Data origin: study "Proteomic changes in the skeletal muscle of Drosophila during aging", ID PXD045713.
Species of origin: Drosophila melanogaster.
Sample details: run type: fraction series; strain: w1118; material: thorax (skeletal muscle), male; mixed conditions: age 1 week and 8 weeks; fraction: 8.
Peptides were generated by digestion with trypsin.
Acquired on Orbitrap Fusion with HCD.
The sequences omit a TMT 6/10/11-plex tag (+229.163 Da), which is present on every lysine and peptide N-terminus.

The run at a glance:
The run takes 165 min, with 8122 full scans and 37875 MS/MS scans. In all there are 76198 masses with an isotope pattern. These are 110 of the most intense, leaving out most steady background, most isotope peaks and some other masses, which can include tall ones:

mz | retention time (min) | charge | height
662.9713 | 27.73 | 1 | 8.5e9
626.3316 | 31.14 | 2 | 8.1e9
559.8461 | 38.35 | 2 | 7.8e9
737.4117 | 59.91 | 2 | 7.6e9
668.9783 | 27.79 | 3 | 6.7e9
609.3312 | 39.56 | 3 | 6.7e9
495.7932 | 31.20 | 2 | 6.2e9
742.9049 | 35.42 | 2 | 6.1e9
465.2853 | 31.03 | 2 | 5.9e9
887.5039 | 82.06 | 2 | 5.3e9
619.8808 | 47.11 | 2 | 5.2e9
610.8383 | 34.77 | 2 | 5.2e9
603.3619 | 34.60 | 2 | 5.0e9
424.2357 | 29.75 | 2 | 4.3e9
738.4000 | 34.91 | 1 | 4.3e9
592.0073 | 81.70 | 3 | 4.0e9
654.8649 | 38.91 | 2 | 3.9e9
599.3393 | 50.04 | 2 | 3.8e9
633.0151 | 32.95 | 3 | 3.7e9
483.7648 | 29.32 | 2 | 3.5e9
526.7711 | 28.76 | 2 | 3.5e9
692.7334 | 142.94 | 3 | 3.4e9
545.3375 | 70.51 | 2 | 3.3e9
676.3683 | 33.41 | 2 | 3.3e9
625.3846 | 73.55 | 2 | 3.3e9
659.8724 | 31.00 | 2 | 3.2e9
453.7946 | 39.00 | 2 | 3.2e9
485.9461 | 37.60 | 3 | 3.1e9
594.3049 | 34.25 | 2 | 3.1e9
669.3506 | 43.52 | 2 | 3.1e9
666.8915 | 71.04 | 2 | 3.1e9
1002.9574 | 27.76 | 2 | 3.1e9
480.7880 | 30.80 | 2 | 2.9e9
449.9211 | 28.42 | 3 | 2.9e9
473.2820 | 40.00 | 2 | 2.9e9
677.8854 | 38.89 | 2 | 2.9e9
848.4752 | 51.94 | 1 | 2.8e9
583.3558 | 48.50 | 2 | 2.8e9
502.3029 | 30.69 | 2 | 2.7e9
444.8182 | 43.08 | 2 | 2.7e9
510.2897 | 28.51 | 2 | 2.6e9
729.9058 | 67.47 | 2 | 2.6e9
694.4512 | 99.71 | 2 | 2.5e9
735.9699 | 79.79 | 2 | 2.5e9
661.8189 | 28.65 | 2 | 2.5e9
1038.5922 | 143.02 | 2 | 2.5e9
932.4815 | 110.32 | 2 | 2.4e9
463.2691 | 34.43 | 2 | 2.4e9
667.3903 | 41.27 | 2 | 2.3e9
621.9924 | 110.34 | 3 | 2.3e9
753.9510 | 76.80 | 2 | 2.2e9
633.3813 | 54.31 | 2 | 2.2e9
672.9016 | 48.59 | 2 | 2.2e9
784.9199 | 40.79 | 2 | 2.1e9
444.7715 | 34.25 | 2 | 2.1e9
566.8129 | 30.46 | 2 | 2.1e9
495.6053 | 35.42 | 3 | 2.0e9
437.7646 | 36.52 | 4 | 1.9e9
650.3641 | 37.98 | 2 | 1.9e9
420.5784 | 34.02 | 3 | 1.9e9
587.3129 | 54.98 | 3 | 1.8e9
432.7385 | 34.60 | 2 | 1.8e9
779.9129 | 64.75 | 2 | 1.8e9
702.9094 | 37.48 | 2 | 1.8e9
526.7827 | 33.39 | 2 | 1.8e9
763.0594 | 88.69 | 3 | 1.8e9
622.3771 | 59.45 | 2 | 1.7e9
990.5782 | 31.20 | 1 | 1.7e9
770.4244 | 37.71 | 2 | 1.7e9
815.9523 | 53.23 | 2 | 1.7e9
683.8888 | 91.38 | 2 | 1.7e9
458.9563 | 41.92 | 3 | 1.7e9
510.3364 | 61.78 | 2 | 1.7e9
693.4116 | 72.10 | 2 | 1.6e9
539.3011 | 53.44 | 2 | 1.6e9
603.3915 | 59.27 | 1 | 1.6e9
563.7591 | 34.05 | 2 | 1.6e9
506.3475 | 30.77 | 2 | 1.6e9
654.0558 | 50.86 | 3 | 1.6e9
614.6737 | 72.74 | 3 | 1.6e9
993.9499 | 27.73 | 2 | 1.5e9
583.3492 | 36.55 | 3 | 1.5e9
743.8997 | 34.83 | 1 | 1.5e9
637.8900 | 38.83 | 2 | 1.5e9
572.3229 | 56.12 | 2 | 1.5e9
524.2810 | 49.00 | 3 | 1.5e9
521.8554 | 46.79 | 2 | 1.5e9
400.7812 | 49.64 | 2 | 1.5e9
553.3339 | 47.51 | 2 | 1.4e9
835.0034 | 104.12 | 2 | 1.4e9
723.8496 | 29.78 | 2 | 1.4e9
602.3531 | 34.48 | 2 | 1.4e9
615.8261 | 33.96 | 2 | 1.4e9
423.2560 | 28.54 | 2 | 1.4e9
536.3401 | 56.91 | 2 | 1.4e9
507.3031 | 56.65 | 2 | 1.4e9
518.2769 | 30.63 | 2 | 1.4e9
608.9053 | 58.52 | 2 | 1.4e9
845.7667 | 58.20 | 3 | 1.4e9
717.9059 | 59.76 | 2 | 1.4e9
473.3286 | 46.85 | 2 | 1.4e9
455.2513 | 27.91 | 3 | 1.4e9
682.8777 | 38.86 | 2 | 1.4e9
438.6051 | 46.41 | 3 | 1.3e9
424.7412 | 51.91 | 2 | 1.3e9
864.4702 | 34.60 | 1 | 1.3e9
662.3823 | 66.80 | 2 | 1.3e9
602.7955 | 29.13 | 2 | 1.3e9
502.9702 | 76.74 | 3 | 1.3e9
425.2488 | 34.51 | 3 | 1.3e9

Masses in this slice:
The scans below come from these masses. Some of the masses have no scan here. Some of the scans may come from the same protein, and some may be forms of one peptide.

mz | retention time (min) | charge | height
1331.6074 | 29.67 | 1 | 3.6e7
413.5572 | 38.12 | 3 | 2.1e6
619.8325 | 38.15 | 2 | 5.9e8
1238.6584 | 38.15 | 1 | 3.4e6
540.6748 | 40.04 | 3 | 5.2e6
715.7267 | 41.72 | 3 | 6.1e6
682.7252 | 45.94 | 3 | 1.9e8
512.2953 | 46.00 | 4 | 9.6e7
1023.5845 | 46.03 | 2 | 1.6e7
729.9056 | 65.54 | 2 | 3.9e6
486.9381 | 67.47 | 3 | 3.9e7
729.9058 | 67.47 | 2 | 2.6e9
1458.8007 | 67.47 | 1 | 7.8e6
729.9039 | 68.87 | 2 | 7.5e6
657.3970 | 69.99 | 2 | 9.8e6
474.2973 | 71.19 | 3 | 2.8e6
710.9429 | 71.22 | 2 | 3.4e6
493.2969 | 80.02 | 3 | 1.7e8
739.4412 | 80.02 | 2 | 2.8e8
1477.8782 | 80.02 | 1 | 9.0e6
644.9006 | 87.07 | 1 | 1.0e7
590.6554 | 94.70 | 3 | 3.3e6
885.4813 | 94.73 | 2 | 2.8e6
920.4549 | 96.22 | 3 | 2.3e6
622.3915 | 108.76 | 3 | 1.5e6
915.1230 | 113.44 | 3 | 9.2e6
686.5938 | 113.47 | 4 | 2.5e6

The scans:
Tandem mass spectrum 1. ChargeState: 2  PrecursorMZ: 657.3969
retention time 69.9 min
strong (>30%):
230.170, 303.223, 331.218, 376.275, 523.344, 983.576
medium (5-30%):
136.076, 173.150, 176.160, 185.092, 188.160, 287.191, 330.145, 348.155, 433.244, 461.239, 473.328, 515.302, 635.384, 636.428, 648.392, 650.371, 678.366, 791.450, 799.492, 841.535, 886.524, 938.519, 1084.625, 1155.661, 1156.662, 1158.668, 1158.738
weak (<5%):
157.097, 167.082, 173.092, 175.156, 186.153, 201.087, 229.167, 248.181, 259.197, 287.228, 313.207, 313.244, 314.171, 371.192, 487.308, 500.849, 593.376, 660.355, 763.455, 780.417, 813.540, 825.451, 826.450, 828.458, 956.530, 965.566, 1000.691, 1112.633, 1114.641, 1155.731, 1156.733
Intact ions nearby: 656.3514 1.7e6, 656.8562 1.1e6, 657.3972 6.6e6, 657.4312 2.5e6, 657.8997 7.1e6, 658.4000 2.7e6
Call: TPSYIFK
ID confidence: 0.99
Protein: Uninflatable, isoform C (uif, E1JHA6)
Fragment matches: 376.275 = y1 | 523.344 = y2 | 636.428 = y3 | 799.492 = y4 | 886.524 = y5 | 983.576 = y6 | 331.218 = b1 | 515.302 = b3 | 678.366 = b4 | 791.450 = b5 | 938.519 = b6 | 965.566 = y6-18 | 660.355 = b4-18 | 303.223 = a1 | 487.308 = a3 | 650.371 = a4 | 763.455 = a5 | 648.392 = precursor-18(2+) | 157.097 = internal-PS-28 | 167.082 = internal-PS-18 | 185.092 = internal-PS | 330.145 = internal-PSY-18 | 348.155 = internal-PSY | 461.239 = internal-PSYI | 136.076 = immonium Y | 230.170 = intact tag

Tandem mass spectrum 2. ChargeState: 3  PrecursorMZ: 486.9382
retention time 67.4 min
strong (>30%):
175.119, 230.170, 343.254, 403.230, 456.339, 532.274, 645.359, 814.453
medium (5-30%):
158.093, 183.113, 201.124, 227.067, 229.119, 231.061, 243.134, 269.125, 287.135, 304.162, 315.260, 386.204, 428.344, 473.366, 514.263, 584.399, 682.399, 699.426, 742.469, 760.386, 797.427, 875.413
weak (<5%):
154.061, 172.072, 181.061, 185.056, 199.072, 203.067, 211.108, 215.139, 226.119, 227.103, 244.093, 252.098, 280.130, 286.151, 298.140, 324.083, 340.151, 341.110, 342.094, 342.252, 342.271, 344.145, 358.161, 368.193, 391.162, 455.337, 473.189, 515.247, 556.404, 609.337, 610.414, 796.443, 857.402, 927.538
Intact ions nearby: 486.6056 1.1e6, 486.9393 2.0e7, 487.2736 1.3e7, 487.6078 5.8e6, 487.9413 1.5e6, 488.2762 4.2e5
Call: LLQDDLEVER
ID confidence: 0.99
Protein: Paramyosin, long form (Prm, P35415)
Fragment matches: 175.119 = y1 | 304.162 = y2 | 403.230 = y3 | 532.274 = y4 | 645.359 = y5 | 760.386 = y6 | 875.413 = y7 | 343.254 = b1 | 456.339 = b2 | 584.399 = b3 | 699.426 = b4 | 814.453 = b5 | 927.538 = b6 | 158.093 = y1-17 | 286.151 = y2-18 | 287.135 = y2-17 | 386.204 = y3-17 | 514.263 = y4-18 | 515.247 = y4-17 | 857.402 = y7-18 | 682.399 = b4-17 | 796.443 = b5-18 | 797.427 = b5-17 | 315.260 = a1 | 428.344 = a2 | 556.404 = a3 | 201.124 = internal-DL-28 | 203.067 = internal-DD-28 | 215.139 = internal-LE-28 | 229.119 = internal-DL | 231.061 = internal-DD | 243.134 = internal-LE | 244.093 = internal-QD | 340.151 = internal-DLE-18 | 344.145 = internal-DDL | 358.161 = internal-DLE | 473.189 = internal-DDLE | 230.170 = intact tag

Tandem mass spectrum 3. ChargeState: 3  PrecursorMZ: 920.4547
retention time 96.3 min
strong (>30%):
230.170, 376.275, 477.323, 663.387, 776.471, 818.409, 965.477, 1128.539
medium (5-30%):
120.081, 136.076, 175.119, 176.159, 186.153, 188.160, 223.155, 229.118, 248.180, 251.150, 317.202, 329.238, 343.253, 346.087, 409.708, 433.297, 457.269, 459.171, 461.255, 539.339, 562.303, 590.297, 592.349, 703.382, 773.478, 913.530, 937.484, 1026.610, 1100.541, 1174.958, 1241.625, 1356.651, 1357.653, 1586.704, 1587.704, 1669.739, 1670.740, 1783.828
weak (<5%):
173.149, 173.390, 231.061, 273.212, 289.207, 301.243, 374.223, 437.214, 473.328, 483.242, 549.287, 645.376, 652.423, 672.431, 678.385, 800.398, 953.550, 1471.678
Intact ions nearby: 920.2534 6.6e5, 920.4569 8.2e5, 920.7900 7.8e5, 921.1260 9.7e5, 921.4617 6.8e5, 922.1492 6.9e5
Call: SGSELDFYIDDDM[Oxidation]IHIADTK
ID confidence: 0.99
Protein: Eukaryotic translation initiation factor 3 subunit L (eIF3l, Q9VTU4)
Fragment matches: 376.275 = y1 | 477.323 = y2 | 592.349 = y3 | 663.387 = y4 | 776.471 = y5 | 913.530 = y6 | 457.269 = y6(2+) | 1026.610 = y7 | 317.202 = b1 | 374.223 = b2 | 461.255 = b3 | 590.297 = b4 | 703.382 = b5 | 818.409 = b6 | 965.477 = b7 | 1128.539 = b8 | 1241.625 = b9 | 1356.651 = b10 | 1471.678 = b11 | 1586.704 = b12 | 645.376 = y4-18 | 800.398 = b6-18 | 1669.739 = b13-64 | 289.207 = a1 | 562.303 = a4 | 937.484 = a7 | 1100.541 = a8 | 223.155 = internal-IH-28 | 229.118 = internal-LD | 231.061 = internal-DD | 251.150 = internal-IH | 346.087 = internal-DDD | 437.214 = internal-HIAD | 459.171 = internal-IDDD | 120.081 = immonium F | 136.076 = immonium Y | 230.170 = intact tag | 1357.653 = b10 13C | 1587.704 = b12 13C | 1670.740 = b13-64 13C

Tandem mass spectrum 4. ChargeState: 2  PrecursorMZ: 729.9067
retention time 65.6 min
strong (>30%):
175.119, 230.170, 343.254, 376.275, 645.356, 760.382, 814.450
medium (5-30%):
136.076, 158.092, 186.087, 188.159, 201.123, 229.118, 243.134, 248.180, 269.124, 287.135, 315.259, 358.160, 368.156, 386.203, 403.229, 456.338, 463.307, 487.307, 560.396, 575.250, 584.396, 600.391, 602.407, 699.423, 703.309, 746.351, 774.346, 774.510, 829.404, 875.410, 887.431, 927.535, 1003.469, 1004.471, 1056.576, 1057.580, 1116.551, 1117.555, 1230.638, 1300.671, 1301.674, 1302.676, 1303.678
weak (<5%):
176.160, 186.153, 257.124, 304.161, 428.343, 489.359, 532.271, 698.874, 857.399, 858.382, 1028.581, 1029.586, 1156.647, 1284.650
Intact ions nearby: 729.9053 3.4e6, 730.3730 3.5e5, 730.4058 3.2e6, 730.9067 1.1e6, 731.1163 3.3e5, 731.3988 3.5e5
The same neutral mass as scan 2, in a different charge state, but 2 min earlier. Shared peaks include that scan's b6, y1, y2, y3, y4, y5, y6 and y7.
Call: LLQDDLEVER
ID confidence: 0.99
Protein: Paramyosin, long form (Prm, P35415)
Fragment matches: 175.119 = y1 | 304.161 = y2 | 403.229 = y3 | 532.271 = y4 | 645.356 = y5 | 760.382 = y6 | 875.410 = y7 | 1003.469 = y8 | 1116.551 = y9 | 343.254 = b1 | 456.338 = b2 | 584.396 = b3 | 699.423 = b4 | 814.450 = b5 | 927.535 = b6 | 1056.576 = b7 | 158.092 = y1-17 | 287.135 = y2-17 | 386.203 = y3-17 | 857.399 = y7-18 | 858.382 = y7-17 | 315.259 = a1 | 428.343 = a2 | 1028.581 = a7 | 201.123 = internal-DL-28 | 229.118 = internal-DL | 243.134 = internal-LE | 358.160 = internal-DLE | 230.170 = intact tag | 1004.471 = y8 13C | 1029.586 = a7 13C | 1057.580 = b7 13C | 1117.555 = y9 13C

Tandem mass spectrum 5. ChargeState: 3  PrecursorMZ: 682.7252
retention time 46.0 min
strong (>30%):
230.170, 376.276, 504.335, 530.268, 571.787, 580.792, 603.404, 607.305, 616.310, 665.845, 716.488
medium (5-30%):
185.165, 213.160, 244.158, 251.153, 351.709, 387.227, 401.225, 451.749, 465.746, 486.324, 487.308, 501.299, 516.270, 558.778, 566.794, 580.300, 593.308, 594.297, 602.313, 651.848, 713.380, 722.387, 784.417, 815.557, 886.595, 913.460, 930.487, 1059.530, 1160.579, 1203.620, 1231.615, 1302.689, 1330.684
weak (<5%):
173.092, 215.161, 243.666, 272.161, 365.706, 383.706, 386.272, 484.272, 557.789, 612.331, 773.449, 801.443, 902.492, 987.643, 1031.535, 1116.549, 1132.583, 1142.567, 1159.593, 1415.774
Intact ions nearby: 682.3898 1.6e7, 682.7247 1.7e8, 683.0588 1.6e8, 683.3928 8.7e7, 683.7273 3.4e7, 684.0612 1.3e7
Call: RDQTAEETAVLVQK
ID confidence: 0.99
Protein: Sorbitol dehydrogenase (Sord1, Q960H1)
Fragment matches: 376.276 = y1 | 504.335 = y2 | 603.404 = y3 | 716.488 = y4 | 815.557 = y5 | 886.595 = y6 | 987.643 = y7 | 386.272 = b1 | 501.299 = b2 | 251.153 = b2(2+) | 365.706 = b4(2+) | 801.443 = b5 | 401.225 = b5(2+) | 930.487 = b6 | 465.746 = b6(2+) | 1059.530 = b7 | 530.268 = b7(2+) | 1160.579 = b8 | 580.792 = b8(2+) | 1231.615 = b9 | 616.310 = b9(2+) | 1330.684 = b10 | 665.845 = b10(2+) | 722.387 = b11(2+) | 486.324 = y2-18 | 487.308 = y2-17 | 244.158 = y2-17(2+) | 484.272 = b2-17 | 612.331 = b3-17 | 713.380 = b4-17 | 784.417 = b5-17 | 913.460 = b6-17 | 1142.567 = b8-18 | 571.787 = b8-18(2+) | 607.305 = b9-18(2+) | 773.449 = a5 | 902.492 = a6 | 1031.535 = a7 | 1132.583 = a8 | 1203.620 = a9 | 1302.689 = a10 | 173.092 = internal-TA | 185.165 = internal-VL-28 | 213.160 = internal-VL | 272.161 = internal-TAV | 230.170 = intact tag

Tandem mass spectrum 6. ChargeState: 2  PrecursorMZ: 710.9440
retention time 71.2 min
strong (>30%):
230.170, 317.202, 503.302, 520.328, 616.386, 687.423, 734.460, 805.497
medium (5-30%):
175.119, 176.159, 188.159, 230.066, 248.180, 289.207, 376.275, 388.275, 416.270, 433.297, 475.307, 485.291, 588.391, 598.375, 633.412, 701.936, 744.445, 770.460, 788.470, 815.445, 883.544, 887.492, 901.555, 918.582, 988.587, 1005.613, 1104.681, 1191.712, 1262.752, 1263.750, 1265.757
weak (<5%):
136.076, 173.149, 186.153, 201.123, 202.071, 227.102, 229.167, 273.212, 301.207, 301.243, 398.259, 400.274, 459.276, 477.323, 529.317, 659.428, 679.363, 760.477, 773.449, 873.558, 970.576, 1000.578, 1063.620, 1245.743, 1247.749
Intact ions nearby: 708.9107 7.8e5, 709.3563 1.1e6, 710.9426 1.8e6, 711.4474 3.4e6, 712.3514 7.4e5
Call: SVSLATLSGK
ID confidence: 0.99
Protein: Uninflatable, isoform C (uif, E1JHA6)
Fragment matches: 376.275 = y1 | 433.297 = y2 | 520.328 = y3 | 633.412 = y4 | 734.460 = y5 | 805.497 = y6 | 918.582 = y7 | 1005.613 = y8 | 1104.681 = y9 | 317.202 = b1 | 416.270 = b2 | 503.302 = b3 | 616.386 = b4 | 687.423 = b5 | 788.470 = b6 | 901.555 = b7 | 988.587 = b8 | 398.259 = b2-18 | 485.291 = b3-18 | 598.375 = b4-18 | 770.460 = b6-18 | 883.544 = b7-18 | 970.576 = b8-18 | 289.207 = a1 | 388.275 = a2 | 475.307 = a3 | 588.391 = a4 | 659.428 = a5 | 760.477 = a6 | 873.558 = a7 | 701.936 = precursor-18(2+) | 201.123 = internal-SL | 230.170 = intact tag

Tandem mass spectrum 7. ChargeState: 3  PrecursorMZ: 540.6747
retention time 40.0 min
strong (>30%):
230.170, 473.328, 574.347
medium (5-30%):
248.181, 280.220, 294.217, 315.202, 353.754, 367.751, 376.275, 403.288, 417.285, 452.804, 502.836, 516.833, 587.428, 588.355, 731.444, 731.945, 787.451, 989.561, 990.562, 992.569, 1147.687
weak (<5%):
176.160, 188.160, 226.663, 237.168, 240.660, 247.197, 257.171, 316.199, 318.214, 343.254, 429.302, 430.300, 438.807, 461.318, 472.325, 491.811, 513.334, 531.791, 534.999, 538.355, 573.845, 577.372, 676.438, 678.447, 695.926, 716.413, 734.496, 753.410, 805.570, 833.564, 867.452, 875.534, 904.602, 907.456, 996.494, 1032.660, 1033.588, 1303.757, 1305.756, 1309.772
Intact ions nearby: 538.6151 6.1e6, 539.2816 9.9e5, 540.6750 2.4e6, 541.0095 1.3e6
Call: KFVAQDPK
ID confidence: 0.99
Protein: GH12359p (Dmel\CG16953, Q9VDK9)
Fragment matches: 376.275 = y1 | 473.328 = y2 | 237.168 = y2(2+) | 588.355 = y3 | 716.413 = y4 | 787.451 = y5 | 1033.588 = y7 | 587.428 = b1 | 294.217 = b1(2+) | 734.496 = b2 | 367.751 = b2(2+) | 833.564 = b3 | 417.285 = b3(2+) | 904.602 = b4 | 452.804 = b4(2+) | 1032.660 = b5 | 516.833 = b5(2+) | 1147.687 = b6 | 574.347 = b6(2+) | 805.570 = a3 | 534.999 = precursor-17(3+) | 230.170 = intact tag

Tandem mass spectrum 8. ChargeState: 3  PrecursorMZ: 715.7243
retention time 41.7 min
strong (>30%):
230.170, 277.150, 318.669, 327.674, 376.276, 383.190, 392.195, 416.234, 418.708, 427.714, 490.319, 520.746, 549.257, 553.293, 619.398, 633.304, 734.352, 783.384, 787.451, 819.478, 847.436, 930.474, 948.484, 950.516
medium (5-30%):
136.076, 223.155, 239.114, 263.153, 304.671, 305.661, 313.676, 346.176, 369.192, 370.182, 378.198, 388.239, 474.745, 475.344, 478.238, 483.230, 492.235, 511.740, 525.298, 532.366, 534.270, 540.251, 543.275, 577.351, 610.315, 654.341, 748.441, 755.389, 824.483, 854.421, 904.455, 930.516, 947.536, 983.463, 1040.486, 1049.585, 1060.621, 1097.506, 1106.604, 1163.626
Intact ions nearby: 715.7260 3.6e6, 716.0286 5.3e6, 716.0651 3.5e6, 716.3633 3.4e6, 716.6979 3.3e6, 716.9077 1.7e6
Call: SSNDTITHIQAESGVK
ID confidence: 0.99
Protein: EG:EG0003.2 protein (Fbgn0014870;psi protein) (Psi, O96828)
Fragment matches: 376.276 = y1 | 475.344 = y2 | 532.366 = y3 | 619.398 = y4 | 748.441 = y5 | 819.478 = y6 | 947.536 = y7 | 1060.621 = y8 | 633.304 = b4 | 734.352 = b5 | 847.436 = b6 | 948.484 = b7 | 543.275 = b8(2+) | 930.516 = y7-17 | 930.474 = b7-18 | 534.270 = b8-18(2+) | 230.170 = intact tag

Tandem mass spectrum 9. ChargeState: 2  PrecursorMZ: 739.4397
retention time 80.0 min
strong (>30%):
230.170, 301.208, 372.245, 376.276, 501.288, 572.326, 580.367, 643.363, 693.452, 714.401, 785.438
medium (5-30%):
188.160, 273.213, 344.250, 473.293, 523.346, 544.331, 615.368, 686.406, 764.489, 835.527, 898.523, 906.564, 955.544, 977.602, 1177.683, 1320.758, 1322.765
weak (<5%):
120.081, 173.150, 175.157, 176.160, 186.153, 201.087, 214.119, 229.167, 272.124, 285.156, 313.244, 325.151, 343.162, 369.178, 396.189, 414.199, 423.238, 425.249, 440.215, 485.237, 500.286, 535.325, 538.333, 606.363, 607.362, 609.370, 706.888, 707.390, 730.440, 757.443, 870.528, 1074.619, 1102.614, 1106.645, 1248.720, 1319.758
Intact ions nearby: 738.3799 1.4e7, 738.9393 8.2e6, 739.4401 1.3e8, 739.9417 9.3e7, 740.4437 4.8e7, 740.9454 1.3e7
Call: AAEAAAALGFK
ID confidence: 0.99
Protein: Uncharacterized protein, isoform C (BcDNA:RE30346, Q9VCD9)
Fragment matches: 376.276 = y1 | 523.346 = y2 | 580.367 = y3 | 693.452 = y4 | 764.489 = y5 | 835.527 = y6 | 906.564 = y7 | 977.602 = y8 | 1106.645 = y9 | 1177.683 = y10 | 301.208 = b1 | 372.245 = b2 | 501.288 = b3 | 572.326 = b4 | 643.363 = b5 | 714.401 = b6 | 785.438 = b7 | 898.523 = b8 | 955.544 = b9 | 1102.614 = b10 | 273.213 = a1 | 344.250 = a2 | 473.293 = a3 | 544.331 = a4 | 615.368 = a5 | 686.406 = a6 | 757.443 = a7 | 870.528 = a8 | 1074.619 = a10 | 730.440 = precursor-18(2+) | 201.087 = internal-AE | 214.119 = internal-AAA | 272.124 = internal-AEA | 285.156 = internal-AAAA | 343.162 = internal-AEAA | 120.081 = immonium F | 230.170 = intact tag

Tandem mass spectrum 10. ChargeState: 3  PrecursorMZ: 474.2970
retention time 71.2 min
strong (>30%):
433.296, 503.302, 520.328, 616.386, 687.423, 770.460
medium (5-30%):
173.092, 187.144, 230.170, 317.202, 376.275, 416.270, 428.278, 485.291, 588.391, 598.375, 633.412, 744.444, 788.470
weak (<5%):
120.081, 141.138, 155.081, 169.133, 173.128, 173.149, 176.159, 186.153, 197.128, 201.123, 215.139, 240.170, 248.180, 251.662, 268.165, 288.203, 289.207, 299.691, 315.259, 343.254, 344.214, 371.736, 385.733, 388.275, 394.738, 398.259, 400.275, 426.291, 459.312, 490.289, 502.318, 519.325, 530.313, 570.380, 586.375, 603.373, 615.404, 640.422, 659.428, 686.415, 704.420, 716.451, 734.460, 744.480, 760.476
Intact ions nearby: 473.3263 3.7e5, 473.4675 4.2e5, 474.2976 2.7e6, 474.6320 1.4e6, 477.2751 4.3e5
Same neutral mass as scan 6, at another charge and at about the same time. Recurring here: scan 6's b4, b5, b6, y1, y2, y3, y4 and y5.
Call: SVSLATLSGK
ID confidence: 0.99
Protein: Uninflatable, isoform C (uif, E1JHA6)
Fragment matches: 376.275 = y1 | 433.296 = y2 | 520.328 = y3 | 633.412 = y4 | 734.460 = y5 | 317.202 = b1 | 416.270 = b2 | 503.302 = b3 | 616.386 = b4 | 687.423 = b5 | 788.470 = b6 | 502.318 = y3-18 | 251.662 = y3-18(2+) | 615.404 = y4-18 | 716.451 = y5-18 | 394.738 = y6-17(2+) | 398.259 = b2-18 | 485.291 = b3-18 | 598.375 = b4-18 | 770.460 = b6-18 | 289.207 = a1 | 388.275 = a2 | 588.391 = a4 | 659.428 = a5 | 760.476 = a6 | 155.081 = internal-AT-18 | 173.092 = internal-AT | 173.128 = internal-SL-28 | 187.144 = internal-TL-28 | 197.128 = internal-TL-18 | 201.123 = internal-SL | 215.139 = internal-TL | 230.170 = intact tag

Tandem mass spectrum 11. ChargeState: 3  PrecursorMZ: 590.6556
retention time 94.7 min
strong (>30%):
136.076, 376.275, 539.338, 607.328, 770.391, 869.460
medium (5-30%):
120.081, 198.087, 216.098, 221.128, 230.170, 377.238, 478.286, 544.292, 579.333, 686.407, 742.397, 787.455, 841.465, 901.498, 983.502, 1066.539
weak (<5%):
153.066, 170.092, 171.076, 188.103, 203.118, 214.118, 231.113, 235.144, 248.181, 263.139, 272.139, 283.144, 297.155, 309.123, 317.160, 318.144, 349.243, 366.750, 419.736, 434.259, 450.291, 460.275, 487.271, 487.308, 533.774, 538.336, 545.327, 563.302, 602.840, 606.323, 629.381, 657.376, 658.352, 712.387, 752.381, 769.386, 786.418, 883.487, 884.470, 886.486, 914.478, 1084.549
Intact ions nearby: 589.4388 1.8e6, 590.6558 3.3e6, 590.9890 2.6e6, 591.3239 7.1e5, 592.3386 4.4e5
Call: FTEYVNTFYK
ID confidence: 0.99
Protein: MIP26102p (Dmel\CG18540, A1ZB58)
Fragment matches: 376.275 = y1 | 539.338 = y2 | 686.407 = y3 | 787.455 = y4 | 901.498 = y5 | 377.238 = b1 | 478.286 = b2 | 607.328 = b3 | 770.391 = b4 | 869.460 = b5 | 983.502 = b6 | 1084.549 = b7 | 883.487 = y5-18 | 884.470 = y5-17 | 460.275 = b2-18 | 752.381 = b4-18 | 1066.539 = b7-18 | 349.243 = a1 | 450.291 = a2 | 579.333 = a3 | 742.397 = a4 | 841.465 = a5 | 188.103 = internal-NT-28 | 198.087 = internal-NT-18 | 214.118 = internal-VN | 216.098 = internal-NT | 235.144 = internal-YV-28 | 263.139 = internal-YV | 120.081 = immonium F | 136.076 = immonium Y | 230.170 = intact tag

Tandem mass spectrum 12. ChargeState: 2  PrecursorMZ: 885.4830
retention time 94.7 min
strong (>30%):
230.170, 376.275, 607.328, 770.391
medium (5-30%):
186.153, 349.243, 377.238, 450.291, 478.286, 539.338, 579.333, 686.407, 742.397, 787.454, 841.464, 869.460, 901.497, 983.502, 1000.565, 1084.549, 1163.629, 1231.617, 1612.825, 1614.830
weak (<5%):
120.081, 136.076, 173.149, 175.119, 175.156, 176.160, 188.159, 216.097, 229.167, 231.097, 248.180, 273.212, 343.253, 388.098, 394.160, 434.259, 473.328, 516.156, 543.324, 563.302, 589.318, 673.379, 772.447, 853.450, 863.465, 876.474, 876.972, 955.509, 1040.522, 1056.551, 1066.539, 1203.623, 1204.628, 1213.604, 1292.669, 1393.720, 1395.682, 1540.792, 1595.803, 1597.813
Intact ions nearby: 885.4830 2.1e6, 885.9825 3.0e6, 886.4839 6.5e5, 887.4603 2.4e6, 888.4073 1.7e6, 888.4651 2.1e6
The same neutral mass as scan 11, at another charge and at about the same time. Recurring here: scan 11's b5, b6, b7, y1, y2, y3, y4 and y5.
Call: FTEYVNTFYK
ID confidence: 0.99
Protein: MIP26102p (Dmel\CG18540, A1ZB58)
Fragment matches: 376.275 = y1 | 539.338 = y2 | 686.407 = y3 | 787.454 = y4 | 901.497 = y5 | 1000.565 = y6 | 1163.629 = y7 | 1292.669 = y8 | 1393.720 = y9 | 377.238 = b1 | 478.286 = b2 | 607.328 = b3 | 770.391 = b4 | 869.460 = b5 | 983.502 = b6 | 1084.549 = b7 | 1231.617 = b8 | 589.318 = b3-18 | 1066.539 = b7-18 | 1213.604 = b8-18 | 349.243 = a1 | 450.291 = a2 | 579.333 = a3 | 742.397 = a4 | 841.464 = a5 | 955.509 = a6 | 1056.551 = a7 | 1203.623 = a8 | 876.474 = precursor-18(2+) | 876.972 = precursor-17(2+) | 216.097 = internal-NT | 231.097 = internal-TE | 394.160 = internal-TEY | 120.081 = immonium F | 136.076 = immonium Y | 230.170 = intact tag | 1204.628 = a8 13C

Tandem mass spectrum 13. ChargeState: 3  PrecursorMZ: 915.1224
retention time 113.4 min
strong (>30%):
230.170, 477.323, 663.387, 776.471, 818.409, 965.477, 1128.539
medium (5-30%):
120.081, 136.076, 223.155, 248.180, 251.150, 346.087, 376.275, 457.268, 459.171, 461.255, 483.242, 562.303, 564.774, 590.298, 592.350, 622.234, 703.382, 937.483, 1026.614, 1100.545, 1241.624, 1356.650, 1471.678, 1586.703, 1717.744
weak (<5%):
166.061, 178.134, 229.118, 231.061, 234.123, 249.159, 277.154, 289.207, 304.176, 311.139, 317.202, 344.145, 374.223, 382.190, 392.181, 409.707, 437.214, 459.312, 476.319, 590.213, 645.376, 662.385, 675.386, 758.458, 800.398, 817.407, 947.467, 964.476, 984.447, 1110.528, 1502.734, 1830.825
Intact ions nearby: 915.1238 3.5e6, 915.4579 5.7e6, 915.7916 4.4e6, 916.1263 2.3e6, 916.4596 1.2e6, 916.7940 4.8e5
Relative to scan 3, the neutral mass is about 16.00 Da lighter. The peaks in common include that scan's b12, y1, y2, y3, y4, y5, y6(2+) and y7.
Call: SGSELDFYIDDDMIHIADTK
ID confidence: 0.99
Protein: Eukaryotic translation initiation factor 3 subunit L (eIF3l, Q9VTU4)
Fragment matches: 376.275 = y1 | 477.323 = y2 | 592.350 = y3 | 663.387 = y4 | 776.471 = y5 | 457.268 = y6(2+) | 1026.614 = y7 | 1502.734 = y11 | 317.202 = b1 | 374.223 = b2 | 461.255 = b3 | 590.298 = b4 | 703.382 = b5 | 818.409 = b6 | 965.477 = b7 | 1128.539 = b8 | 1241.624 = b9 | 1356.650 = b10 | 1471.678 = b11 | 1586.703 = b12 | 1717.744 = b13 | 1830.825 = b14 | 984.447 = b15(2+) | 459.312 = y2-18 | 645.376 = y4-18 | 758.458 = y5-18 | 800.398 = b6-18 | 947.467 = b7-18 | 1110.528 = b8-18 | 289.207 = a1 | 562.303 = a4 | 675.386 = a5 | 937.483 = a7 | 1100.545 = a8 | 223.155 = internal-IH-28 | 229.118 = internal-LD | 231.061 = internal-DD | 249.159 = internal-YI-28 | 251.150 = internal-IH | 277.154 = internal-YI | 311.139 = internal-FY | 344.145 = internal-IDD | 346.087 = internal-DDD | 382.190 = internal-MIH | 392.181 = internal-YID | 437.214 = internal-HIAD | 459.171 = internal-IDDD | 120.081 = immonium F | 136.076 = immonium Y | 230.170 = intact tag

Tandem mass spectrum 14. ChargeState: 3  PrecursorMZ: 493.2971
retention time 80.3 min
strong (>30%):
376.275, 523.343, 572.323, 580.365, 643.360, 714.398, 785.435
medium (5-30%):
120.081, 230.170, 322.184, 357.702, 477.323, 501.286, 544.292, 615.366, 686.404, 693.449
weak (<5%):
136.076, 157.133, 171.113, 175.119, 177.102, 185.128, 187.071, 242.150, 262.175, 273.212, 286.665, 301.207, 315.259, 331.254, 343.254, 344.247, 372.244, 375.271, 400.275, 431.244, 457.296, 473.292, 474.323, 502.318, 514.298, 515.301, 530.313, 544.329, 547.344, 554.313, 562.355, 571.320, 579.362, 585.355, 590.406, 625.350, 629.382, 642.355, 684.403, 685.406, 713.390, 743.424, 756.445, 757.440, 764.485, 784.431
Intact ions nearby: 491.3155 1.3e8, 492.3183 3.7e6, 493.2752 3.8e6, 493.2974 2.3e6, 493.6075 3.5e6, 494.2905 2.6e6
The same neutral mass as scan 9, in a different charge state and at about the same time. Shared peaks include that scan's b5, b6, b7, y1, y2, y3, y4 and y5.
Call: AAEAAAALGFK
ID confidence: 0.99
Protein: Uncharacterized protein, isoform C (BcDNA:RE30346, Q9VCD9)
Fragment matches: 376.275 = y1 | 523.343 = y2 | 262.175 = y2(2+) | 580.365 = y3 | 693.449 = y4 | 764.485 = y5 | 301.207 = b1 | 372.244 = b2 | 501.286 = b3 | 572.323 = b4 | 643.360 = b5 | 714.398 = b6 | 785.435 = b7 | 562.355 = y3-18 | 554.313 = b4-18 | 625.350 = b5-18 | 273.212 = a1 | 344.247 = a2 | 473.292 = a3 | 544.329 = a4 | 615.366 = a5 | 686.404 = a6 | 757.440 = a7 | 157.133 = internal-AL-28 | 171.113 = internal-LG | 185.128 = internal-AL | 242.150 = internal-ALG | 120.081 = immonium F | 230.170 = intact tag

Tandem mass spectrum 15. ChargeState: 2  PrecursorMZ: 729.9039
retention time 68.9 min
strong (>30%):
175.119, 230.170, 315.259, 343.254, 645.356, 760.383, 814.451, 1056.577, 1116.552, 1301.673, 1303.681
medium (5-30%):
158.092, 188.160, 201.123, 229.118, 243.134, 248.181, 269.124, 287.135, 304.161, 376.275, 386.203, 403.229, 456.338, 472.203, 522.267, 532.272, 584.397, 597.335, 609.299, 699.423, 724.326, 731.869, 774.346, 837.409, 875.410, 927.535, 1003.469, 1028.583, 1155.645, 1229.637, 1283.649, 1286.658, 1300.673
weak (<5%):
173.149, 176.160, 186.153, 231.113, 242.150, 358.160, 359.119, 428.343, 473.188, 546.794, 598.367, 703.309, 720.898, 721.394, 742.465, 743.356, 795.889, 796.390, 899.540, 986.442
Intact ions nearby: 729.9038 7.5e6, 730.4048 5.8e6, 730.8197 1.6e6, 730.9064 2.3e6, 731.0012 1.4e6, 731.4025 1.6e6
The same neutral mass as scan 2, at another charge. Shared peaks include scan 2's b6, y1, y2, y3, y4, y5, y6 and y7.
Call: LLQDDLEVER
ID confidence: 0.99
Protein: Paramyosin, long form (Prm, P35415)
Fragment matches: 175.119 = y1 | 304.161 = y2 | 403.229 = y3 | 532.272 = y4 | 645.356 = y5 | 760.383 = y6 | 875.410 = y7 | 1003.469 = y8 | 1116.552 = y9 | 343.254 = b1 | 456.338 = b2 | 584.397 = b3 | 699.423 = b4 | 814.451 = b5 | 927.535 = b6 | 1056.577 = b7 | 1155.645 = b8 | 158.092 = y1-17 | 287.135 = y2-17 | 386.203 = y3-17 | 743.356 = y6-17 | 986.442 = y8-17 | 315.259 = a1 | 428.343 = a2 | 899.540 = a6 | 1028.583 = a7 | 720.898 = precursor-18(2+) | 721.394 = precursor-17(2+) | 201.123 = internal-DL-28 | 229.118 = internal-DL | 242.150 = internal-LQ | 243.134 = internal-LE | 358.160 = internal-DLE | 359.119 = internal-QDD | 472.203 = internal-LQDD | 473.188 = internal-DDLE | 230.170 = intact tag

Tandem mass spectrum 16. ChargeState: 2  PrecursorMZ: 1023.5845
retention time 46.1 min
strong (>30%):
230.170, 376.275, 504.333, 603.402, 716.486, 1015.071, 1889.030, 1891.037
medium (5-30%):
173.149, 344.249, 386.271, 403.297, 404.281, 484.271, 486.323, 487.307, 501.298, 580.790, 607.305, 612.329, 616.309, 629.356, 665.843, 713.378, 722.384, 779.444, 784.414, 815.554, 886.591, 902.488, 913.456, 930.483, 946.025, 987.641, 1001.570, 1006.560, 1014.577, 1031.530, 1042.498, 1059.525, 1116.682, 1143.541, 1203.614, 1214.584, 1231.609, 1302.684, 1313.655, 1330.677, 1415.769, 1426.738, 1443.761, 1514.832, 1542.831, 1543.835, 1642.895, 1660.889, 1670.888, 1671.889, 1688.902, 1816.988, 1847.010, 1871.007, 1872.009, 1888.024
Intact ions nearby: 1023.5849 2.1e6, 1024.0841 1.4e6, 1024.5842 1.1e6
Same neutral mass as scan 5, at another charge and at about the same time. The peaks in common include scan 5's b11(2+), y1, y2, y3, y4, y5, y6 and y7.
Call: RDQTAEETAVLVQK
ID confidence: 0.99
Protein: Sorbitol dehydrogenase (Sord1, Q960H1)
Fragment matches: 376.275 = y1 | 504.333 = y2 | 603.402 = y3 | 716.486 = y4 | 815.554 = y5 | 886.591 = y6 | 987.641 = y7 | 1116.682 = y8 | 1660.889 = y13 | 386.271 = b1 | 501.298 = b2 | 629.356 = b3 | 930.483 = b6 | 1059.525 = b7 | 580.790 = b8(2+) | 1231.609 = b9 | 616.309 = b9(2+) | 1330.677 = b10 | 665.843 = b10(2+) | 1443.761 = b11 | 722.384 = b11(2+) | 1542.831 = b12 | 1670.888 = b13 | 486.323 = y2-18 | 487.307 = y2-17 | 1642.895 = y13-18 | 484.271 = b2-17 | 612.329 = b3-17 | 713.378 = b4-17 | 784.414 = b5-17 | 913.456 = b6-17 | 1042.498 = b7-17 | 1143.541 = b8-17 | 1214.584 = b9-17 | 607.305 = b9-18(2+) | 1313.655 = b10-17 | 1426.738 = b11-17 | 902.488 = a6 | 1031.530 = a7 | 1203.614 = a9 | 1302.684 = a10 | 1415.769 = a11 | 1514.832 = a12 | 1014.577 = precursor-18(2+) | 1015.071 = precursor-17(2+) | 230.170 = intact tag | 1543.835 = b12 13C | 1671.889 = b13 13C

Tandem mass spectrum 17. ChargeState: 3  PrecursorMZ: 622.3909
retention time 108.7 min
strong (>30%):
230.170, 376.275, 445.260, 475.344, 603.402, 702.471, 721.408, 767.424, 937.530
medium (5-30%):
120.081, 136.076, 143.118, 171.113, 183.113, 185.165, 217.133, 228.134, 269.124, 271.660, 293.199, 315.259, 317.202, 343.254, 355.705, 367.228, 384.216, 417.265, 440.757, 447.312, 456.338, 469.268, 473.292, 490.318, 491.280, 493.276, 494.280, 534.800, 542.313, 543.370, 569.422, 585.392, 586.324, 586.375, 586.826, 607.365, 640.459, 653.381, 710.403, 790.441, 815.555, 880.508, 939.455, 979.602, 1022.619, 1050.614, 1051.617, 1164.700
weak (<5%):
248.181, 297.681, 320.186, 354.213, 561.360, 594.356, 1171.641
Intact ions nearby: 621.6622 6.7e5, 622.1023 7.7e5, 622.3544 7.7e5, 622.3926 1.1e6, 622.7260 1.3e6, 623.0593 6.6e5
Call: SQPPAGLGLLVQVK
ID confidence: 0.99
Protein: Anoctamin (wwk, Q9V416)
Fragment matches: 376.275 = y1 | 475.344 = y2 | 603.402 = y3 | 702.471 = y4 | 815.555 = y5 | 317.202 = b1 | 445.260 = b2 | 542.313 = b3 | 710.403 = b5 | 767.424 = b6 | 880.508 = b7 | 937.530 = b8 | 1050.614 = b9 | 585.392 = y3-18 | 586.375 = y3-17 | 417.265 = a2 | 1022.619 = a9 | 143.118 = internal-GL-28 | 171.113 = internal-GL | 228.134 = internal-VQ | 493.276 = internal-PPAGLG | 230.170 = intact tag | 1051.617 = b9 13C

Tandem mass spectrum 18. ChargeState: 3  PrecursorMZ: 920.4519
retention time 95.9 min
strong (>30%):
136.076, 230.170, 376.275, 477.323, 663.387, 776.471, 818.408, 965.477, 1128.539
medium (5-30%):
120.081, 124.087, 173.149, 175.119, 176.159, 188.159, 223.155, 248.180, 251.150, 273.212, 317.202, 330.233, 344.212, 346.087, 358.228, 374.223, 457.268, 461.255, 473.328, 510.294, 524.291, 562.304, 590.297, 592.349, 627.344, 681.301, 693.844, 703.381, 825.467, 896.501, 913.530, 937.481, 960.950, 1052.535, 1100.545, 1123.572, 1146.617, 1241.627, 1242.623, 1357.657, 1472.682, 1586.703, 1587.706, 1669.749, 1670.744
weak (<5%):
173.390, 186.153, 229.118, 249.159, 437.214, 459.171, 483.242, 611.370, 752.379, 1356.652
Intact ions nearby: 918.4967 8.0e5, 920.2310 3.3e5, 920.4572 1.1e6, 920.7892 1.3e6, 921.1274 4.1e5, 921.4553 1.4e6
Same precursor as scan 3 and at about the same time. Shared peaks include that scan's b12, y1, y2, y3, y4, y5, y6 and y6(2+).
Call: SGSELDFYIDDDM[Oxidation]IHIADTK
ID confidence: 0.99
Protein: Eukaryotic translation initiation factor 3 subunit L (eIF3l, Q9VTU4)
Fragment matches: 376.275 = y1 | 477.323 = y2 | 592.349 = y3 | 663.387 = y4 | 776.471 = y5 | 913.530 = y6 | 457.268 = y6(2+) | 317.202 = b1 | 374.223 = b2 | 461.255 = b3 | 590.297 = b4 | 703.381 = b5 | 818.408 = b6 | 965.477 = b7 | 1128.539 = b8 | 1241.627 = b9 | 1356.652 = b10 | 1586.703 = b12 | 896.501 = y6-17 | 693.844 = y10-17(2+) | 1669.749 = b13-64 | 562.304 = a4 | 937.481 = a7 | 1100.545 = a8 | 223.155 = internal-IH-28 | 229.118 = internal-LD | 251.150 = internal-IH | 346.087 = internal-DDD | 437.214 = internal-HIAD | 459.171 = internal-IDDD | 120.081 = immonium F | 136.076 = immonium Y | 230.170 = intact tag | 1242.623 = b9 13C | 1357.657 = b10 13C | 1587.706 = b12 13C | 1670.744 = b13-64 13C

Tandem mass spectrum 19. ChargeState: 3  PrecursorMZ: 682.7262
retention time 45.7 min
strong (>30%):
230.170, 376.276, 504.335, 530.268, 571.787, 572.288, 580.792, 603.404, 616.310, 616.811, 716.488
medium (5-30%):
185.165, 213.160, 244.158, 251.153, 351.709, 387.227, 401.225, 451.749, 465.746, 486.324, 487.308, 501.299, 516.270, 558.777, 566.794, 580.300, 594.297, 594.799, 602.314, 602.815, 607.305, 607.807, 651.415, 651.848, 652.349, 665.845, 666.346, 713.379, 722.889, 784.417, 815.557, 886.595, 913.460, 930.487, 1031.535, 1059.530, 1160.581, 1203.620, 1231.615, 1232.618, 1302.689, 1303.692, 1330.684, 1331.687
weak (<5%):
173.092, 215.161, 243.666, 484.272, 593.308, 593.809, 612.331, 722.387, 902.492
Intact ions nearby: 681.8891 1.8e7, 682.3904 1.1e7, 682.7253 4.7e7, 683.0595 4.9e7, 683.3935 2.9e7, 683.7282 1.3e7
Same neutral mass as scan 16, at another charge and at about the same time. Recurring here: that scan's b10(2+), b11(2+), y1, y2, y3, y4, y5 and y6.
Call: RDQTAEETAVLVQK
ID confidence: 0.99
Protein: Sorbitol dehydrogenase (Sord1, Q960H1)
Fragment matches: 376.276 = y1 | 504.335 = y2 | 603.404 = y3 | 716.488 = y4 | 815.557 = y5 | 886.595 = y6 | 501.299 = b2 | 251.153 = b2(2+) | 401.225 = b5(2+) | 930.487 = b6 | 465.746 = b6(2+) | 1059.530 = b7 | 530.268 = b7(2+) | 1160.581 = b8 | 580.792 = b8(2+) | 1231.615 = b9 | 616.310 = b9(2+) | 1330.684 = b10 | 665.845 = b10(2+) | 722.387 = b11(2+) | 486.324 = y2-18 | 487.308 = y2-17 | 244.158 = y2-17(2+) | 484.272 = b2-17 | 612.331 = b3-17 | 713.379 = b4-17 | 784.417 = b5-17 | 913.460 = b6-17 | 571.787 = b8-18(2+) | 607.305 = b9-18(2+) | 902.492 = a6 | 1031.535 = a7 | 1203.620 = a9 | 1302.689 = a10 | 173.092 = internal-TA | 185.165 = internal-VL-28 | 213.160 = internal-VL | 230.170 = intact tag | 572.288 = b8-18(2+) 13C | 607.807 = b9-18(2+) 13C | 616.811 = b9(2+) 13C | 666.346 = b10(2+) 13C | 722.889 = b11(2+) 13C | 1232.618 = b9 13C | 1303.692 = a10 13C | 1331.687 = b10 13C

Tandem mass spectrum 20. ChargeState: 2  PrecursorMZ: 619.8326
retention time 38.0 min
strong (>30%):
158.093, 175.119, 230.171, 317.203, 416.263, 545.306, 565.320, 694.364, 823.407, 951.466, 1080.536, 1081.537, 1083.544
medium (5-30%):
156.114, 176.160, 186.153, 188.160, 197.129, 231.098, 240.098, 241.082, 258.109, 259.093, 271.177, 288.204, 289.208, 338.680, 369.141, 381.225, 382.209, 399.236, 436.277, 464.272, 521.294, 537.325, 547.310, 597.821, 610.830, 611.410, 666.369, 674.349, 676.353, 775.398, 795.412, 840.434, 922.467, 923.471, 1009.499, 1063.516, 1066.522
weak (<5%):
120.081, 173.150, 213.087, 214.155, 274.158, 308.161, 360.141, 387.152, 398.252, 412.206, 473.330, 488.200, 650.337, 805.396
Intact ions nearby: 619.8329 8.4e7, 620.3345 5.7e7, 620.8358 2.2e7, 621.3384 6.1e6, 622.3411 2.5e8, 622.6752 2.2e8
Call: SFTEEQLR
ID confidence: 0.99
Protein: GH21596p (Dmel\CG5023, Q9I7J0)
Fragment matches: 175.119 = y1 | 288.204 = y2 | 416.263 = y3 | 545.306 = y4 | 674.349 = y5 | 775.398 = y6 | 922.467 = y7 | 317.203 = b1 | 464.272 = b2 | 565.320 = b3 | 694.364 = b4 | 823.407 = b5 | 951.466 = b6 | 158.093 = y1-17 | 271.177 = y2-17 | 398.252 = y3-18 | 399.236 = y3-17 | 547.310 = b3-18 | 676.353 = b4-18 | 805.396 = b5-18 | 289.208 = a1 | 436.277 = a2 | 537.325 = a3 | 666.369 = a4 | 795.412 = a5 | 923.471 = a6 | 610.830 = precursor-18(2+) | 213.087 = internal-TE-18 | 231.098 = internal-TE | 240.098 = internal-EQ-18 | 241.082 = internal-EE-18 | 258.109 = internal-EQ | 259.093 = internal-EE | 360.141 = internal-TEE | 369.141 = internal-EEQ-18 | 387.152 = internal-EEQ | 488.200 = internal-TEEQ | 120.081 = immonium F | 230.171 = intact tag

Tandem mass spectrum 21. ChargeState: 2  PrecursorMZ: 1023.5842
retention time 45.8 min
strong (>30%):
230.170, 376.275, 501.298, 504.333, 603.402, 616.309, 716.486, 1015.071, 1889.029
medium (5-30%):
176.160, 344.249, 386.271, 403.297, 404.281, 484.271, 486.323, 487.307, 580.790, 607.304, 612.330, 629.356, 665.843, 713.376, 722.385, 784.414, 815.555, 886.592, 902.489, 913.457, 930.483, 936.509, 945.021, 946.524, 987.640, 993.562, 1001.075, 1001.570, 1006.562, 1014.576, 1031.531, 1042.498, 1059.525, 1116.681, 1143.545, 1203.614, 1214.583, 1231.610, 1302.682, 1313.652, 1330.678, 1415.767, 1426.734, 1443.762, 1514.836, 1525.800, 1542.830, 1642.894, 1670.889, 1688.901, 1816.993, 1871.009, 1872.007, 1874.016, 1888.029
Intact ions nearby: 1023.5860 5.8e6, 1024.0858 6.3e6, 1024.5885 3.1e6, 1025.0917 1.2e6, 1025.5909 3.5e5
Same neutral mass as scan 5, at another charge and at about the same time. Recurring here: that scan's b11(2+), y1, y2, y3, y4, y5, y6 and y7.
Call: RDQTAEETAVLVQK
ID confidence: 0.99
Protein: Sorbitol dehydrogenase (Sord1, Q960H1)
Fragment matches: 376.275 = y1 | 504.333 = y2 | 603.402 = y3 | 716.486 = y4 | 815.555 = y5 | 886.592 = y6 | 987.640 = y7 | 1116.681 = y8 | 386.271 = b1 | 501.298 = b2 | 629.356 = b3 | 930.483 = b6 | 1059.525 = b7 | 580.790 = b8(2+) | 1231.610 = b9 | 616.309 = b9(2+) | 1330.678 = b10 | 665.843 = b10(2+) | 1443.762 = b11 | 722.385 = b11(2+) | 1542.830 = b12 | 1670.889 = b13 | 486.323 = y2-18 | 487.307 = y2-17 | 1642.894 = y13-18 | 484.271 = b2-17 | 612.330 = b3-17 | 713.376 = b4-17 | 784.414 = b5-17 | 913.457 = b6-17 | 1042.498 = b7-17 | 1143.545 = b8-17 | 1214.583 = b9-17 | 607.304 = b9-18(2+) | 1313.652 = b10-17 | 1426.734 = b11-17 | 1525.800 = b12-17 | 902.489 = a6 | 1031.531 = a7 | 1203.614 = a9 | 1302.682 = a10 | 1415.767 = a11 | 1514.836 = a12 | 1014.576 = precursor-18(2+) | 1015.071 = precursor-17(2+) | 230.170 = intact tag

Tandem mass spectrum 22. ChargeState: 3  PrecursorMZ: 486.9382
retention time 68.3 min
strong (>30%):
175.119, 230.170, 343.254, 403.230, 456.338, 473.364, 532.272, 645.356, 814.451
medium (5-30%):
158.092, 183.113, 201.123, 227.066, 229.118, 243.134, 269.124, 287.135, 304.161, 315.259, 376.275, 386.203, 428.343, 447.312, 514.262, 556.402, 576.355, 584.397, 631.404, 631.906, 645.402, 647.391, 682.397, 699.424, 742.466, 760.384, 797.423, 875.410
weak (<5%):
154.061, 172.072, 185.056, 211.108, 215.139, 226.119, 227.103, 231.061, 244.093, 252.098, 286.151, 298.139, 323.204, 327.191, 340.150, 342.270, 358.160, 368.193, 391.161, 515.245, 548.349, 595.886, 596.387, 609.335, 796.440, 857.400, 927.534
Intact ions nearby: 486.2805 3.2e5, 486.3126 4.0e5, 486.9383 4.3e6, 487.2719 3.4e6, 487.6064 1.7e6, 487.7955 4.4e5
The same precursor as scan 2. Shared peaks include that scan's b6, y1, y2, y3, y4, y5, y6 and y7.
Call: LLQDDLEVER
ID confidence: 0.99
Protein: Paramyosin, long form (Prm, P35415)
Fragment matches: 175.119 = y1 | 304.161 = y2 | 403.230 = y3 | 532.272 = y4 | 645.356 = y5 | 760.384 = y6 | 875.410 = y7 | 343.254 = b1 | 456.338 = b2 | 584.397 = b3 | 699.424 = b4 | 814.451 = b5 | 927.534 = b6 | 158.092 = y1-17 | 286.151 = y2-18 | 287.135 = y2-17 | 386.203 = y3-17 | 514.262 = y4-18 | 515.245 = y4-17 | 857.400 = y7-18 | 682.397 = b4-17 | 796.440 = b5-18 | 797.423 = b5-17 | 315.259 = a1 | 428.343 = a2 | 556.402 = a3 | 201.123 = internal-DL-28 | 215.139 = internal-LE-28 | 229.118 = internal-DL | 231.061 = internal-DD | 243.134 = internal-LE | 244.093 = internal-QD | 340.150 = internal-DLE-18 | 358.160 = internal-DLE | 230.170 = intact tag

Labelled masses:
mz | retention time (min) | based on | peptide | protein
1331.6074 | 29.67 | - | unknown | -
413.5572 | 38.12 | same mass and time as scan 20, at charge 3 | SFTEEQLR | GH21596p (Q9I7J0)
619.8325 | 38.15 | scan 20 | SFTEEQLR | GH21596p (Q9I7J0)
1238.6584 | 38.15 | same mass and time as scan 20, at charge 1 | SFTEEQLR | GH21596p (Q9I7J0)
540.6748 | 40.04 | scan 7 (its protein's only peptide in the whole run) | KFVAQDPK | GH12359p (Q9VDK9) (rests on one peptide)
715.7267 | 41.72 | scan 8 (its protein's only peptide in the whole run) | SSNDTITHIQAESGVK | Psi (rests on one peptide)
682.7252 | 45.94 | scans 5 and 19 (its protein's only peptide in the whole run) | RDQTAEETAVLVQK | Sord1 (rests on one peptide)
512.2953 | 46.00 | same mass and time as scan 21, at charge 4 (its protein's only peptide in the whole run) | RDQTAEETAVLVQK | Sord1 (rests on one peptide)
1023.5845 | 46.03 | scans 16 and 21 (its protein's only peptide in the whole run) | RDQTAEETAVLVQK | Sord1 (rests on one peptide)
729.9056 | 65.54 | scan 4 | LLQDDLEVER | Prm
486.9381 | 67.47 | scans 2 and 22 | LLQDDLEVER | Prm
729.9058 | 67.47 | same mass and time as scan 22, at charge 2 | LLQDDLEVER | Prm
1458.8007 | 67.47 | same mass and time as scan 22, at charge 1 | LLQDDLEVER | Prm
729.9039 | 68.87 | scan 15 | LLQDDLEVER | Prm
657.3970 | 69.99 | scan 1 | TPSYIFK | uif
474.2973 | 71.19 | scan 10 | SVSLATLSGK | uif
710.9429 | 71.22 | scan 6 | SVSLATLSGK | uif
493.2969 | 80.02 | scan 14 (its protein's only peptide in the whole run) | AAEAAAALGFK | Uncharacterized protein, isoform C (Q9VCD9) (rests on one peptide)
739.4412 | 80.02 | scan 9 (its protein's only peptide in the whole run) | AAEAAAALGFK | Uncharacterized protein, isoform C (Q9VCD9) (rests on one peptide)
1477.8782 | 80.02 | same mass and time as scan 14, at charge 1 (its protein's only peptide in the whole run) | AAEAAAALGFK | Uncharacterized protein, isoform C (Q9VCD9) (rests on one peptide)
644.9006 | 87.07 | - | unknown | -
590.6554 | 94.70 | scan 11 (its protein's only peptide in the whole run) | FTEYVNTFYK | MIP26102p (A1ZB58) (rests on one peptide)
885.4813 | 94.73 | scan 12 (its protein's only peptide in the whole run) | FTEYVNTFYK | MIP26102p (A1ZB58) (rests on one peptide)
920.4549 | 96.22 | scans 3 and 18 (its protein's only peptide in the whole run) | SGSELDFYIDDDM[Oxidation]IHIADTK | eIF3l (rests on one peptide)
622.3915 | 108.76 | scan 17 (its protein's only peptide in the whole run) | SQPPAGLGLLVQVK | wwk (rests on one peptide)
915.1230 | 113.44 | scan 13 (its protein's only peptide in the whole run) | SGSELDFYIDDDMIHIADTK | eIF3l (rests on one peptide)
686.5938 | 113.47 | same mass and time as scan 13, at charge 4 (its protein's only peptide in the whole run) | SGSELDFYIDDDMIHIADTK | eIF3l (rests on one peptide)

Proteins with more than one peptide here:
- Scans 1, 6 and 10: 2 peptides of Uninflatable, isoform C (uif, E1JHA6). These scans cover residues 276-285 and 1517-1523 of its 3589 residues.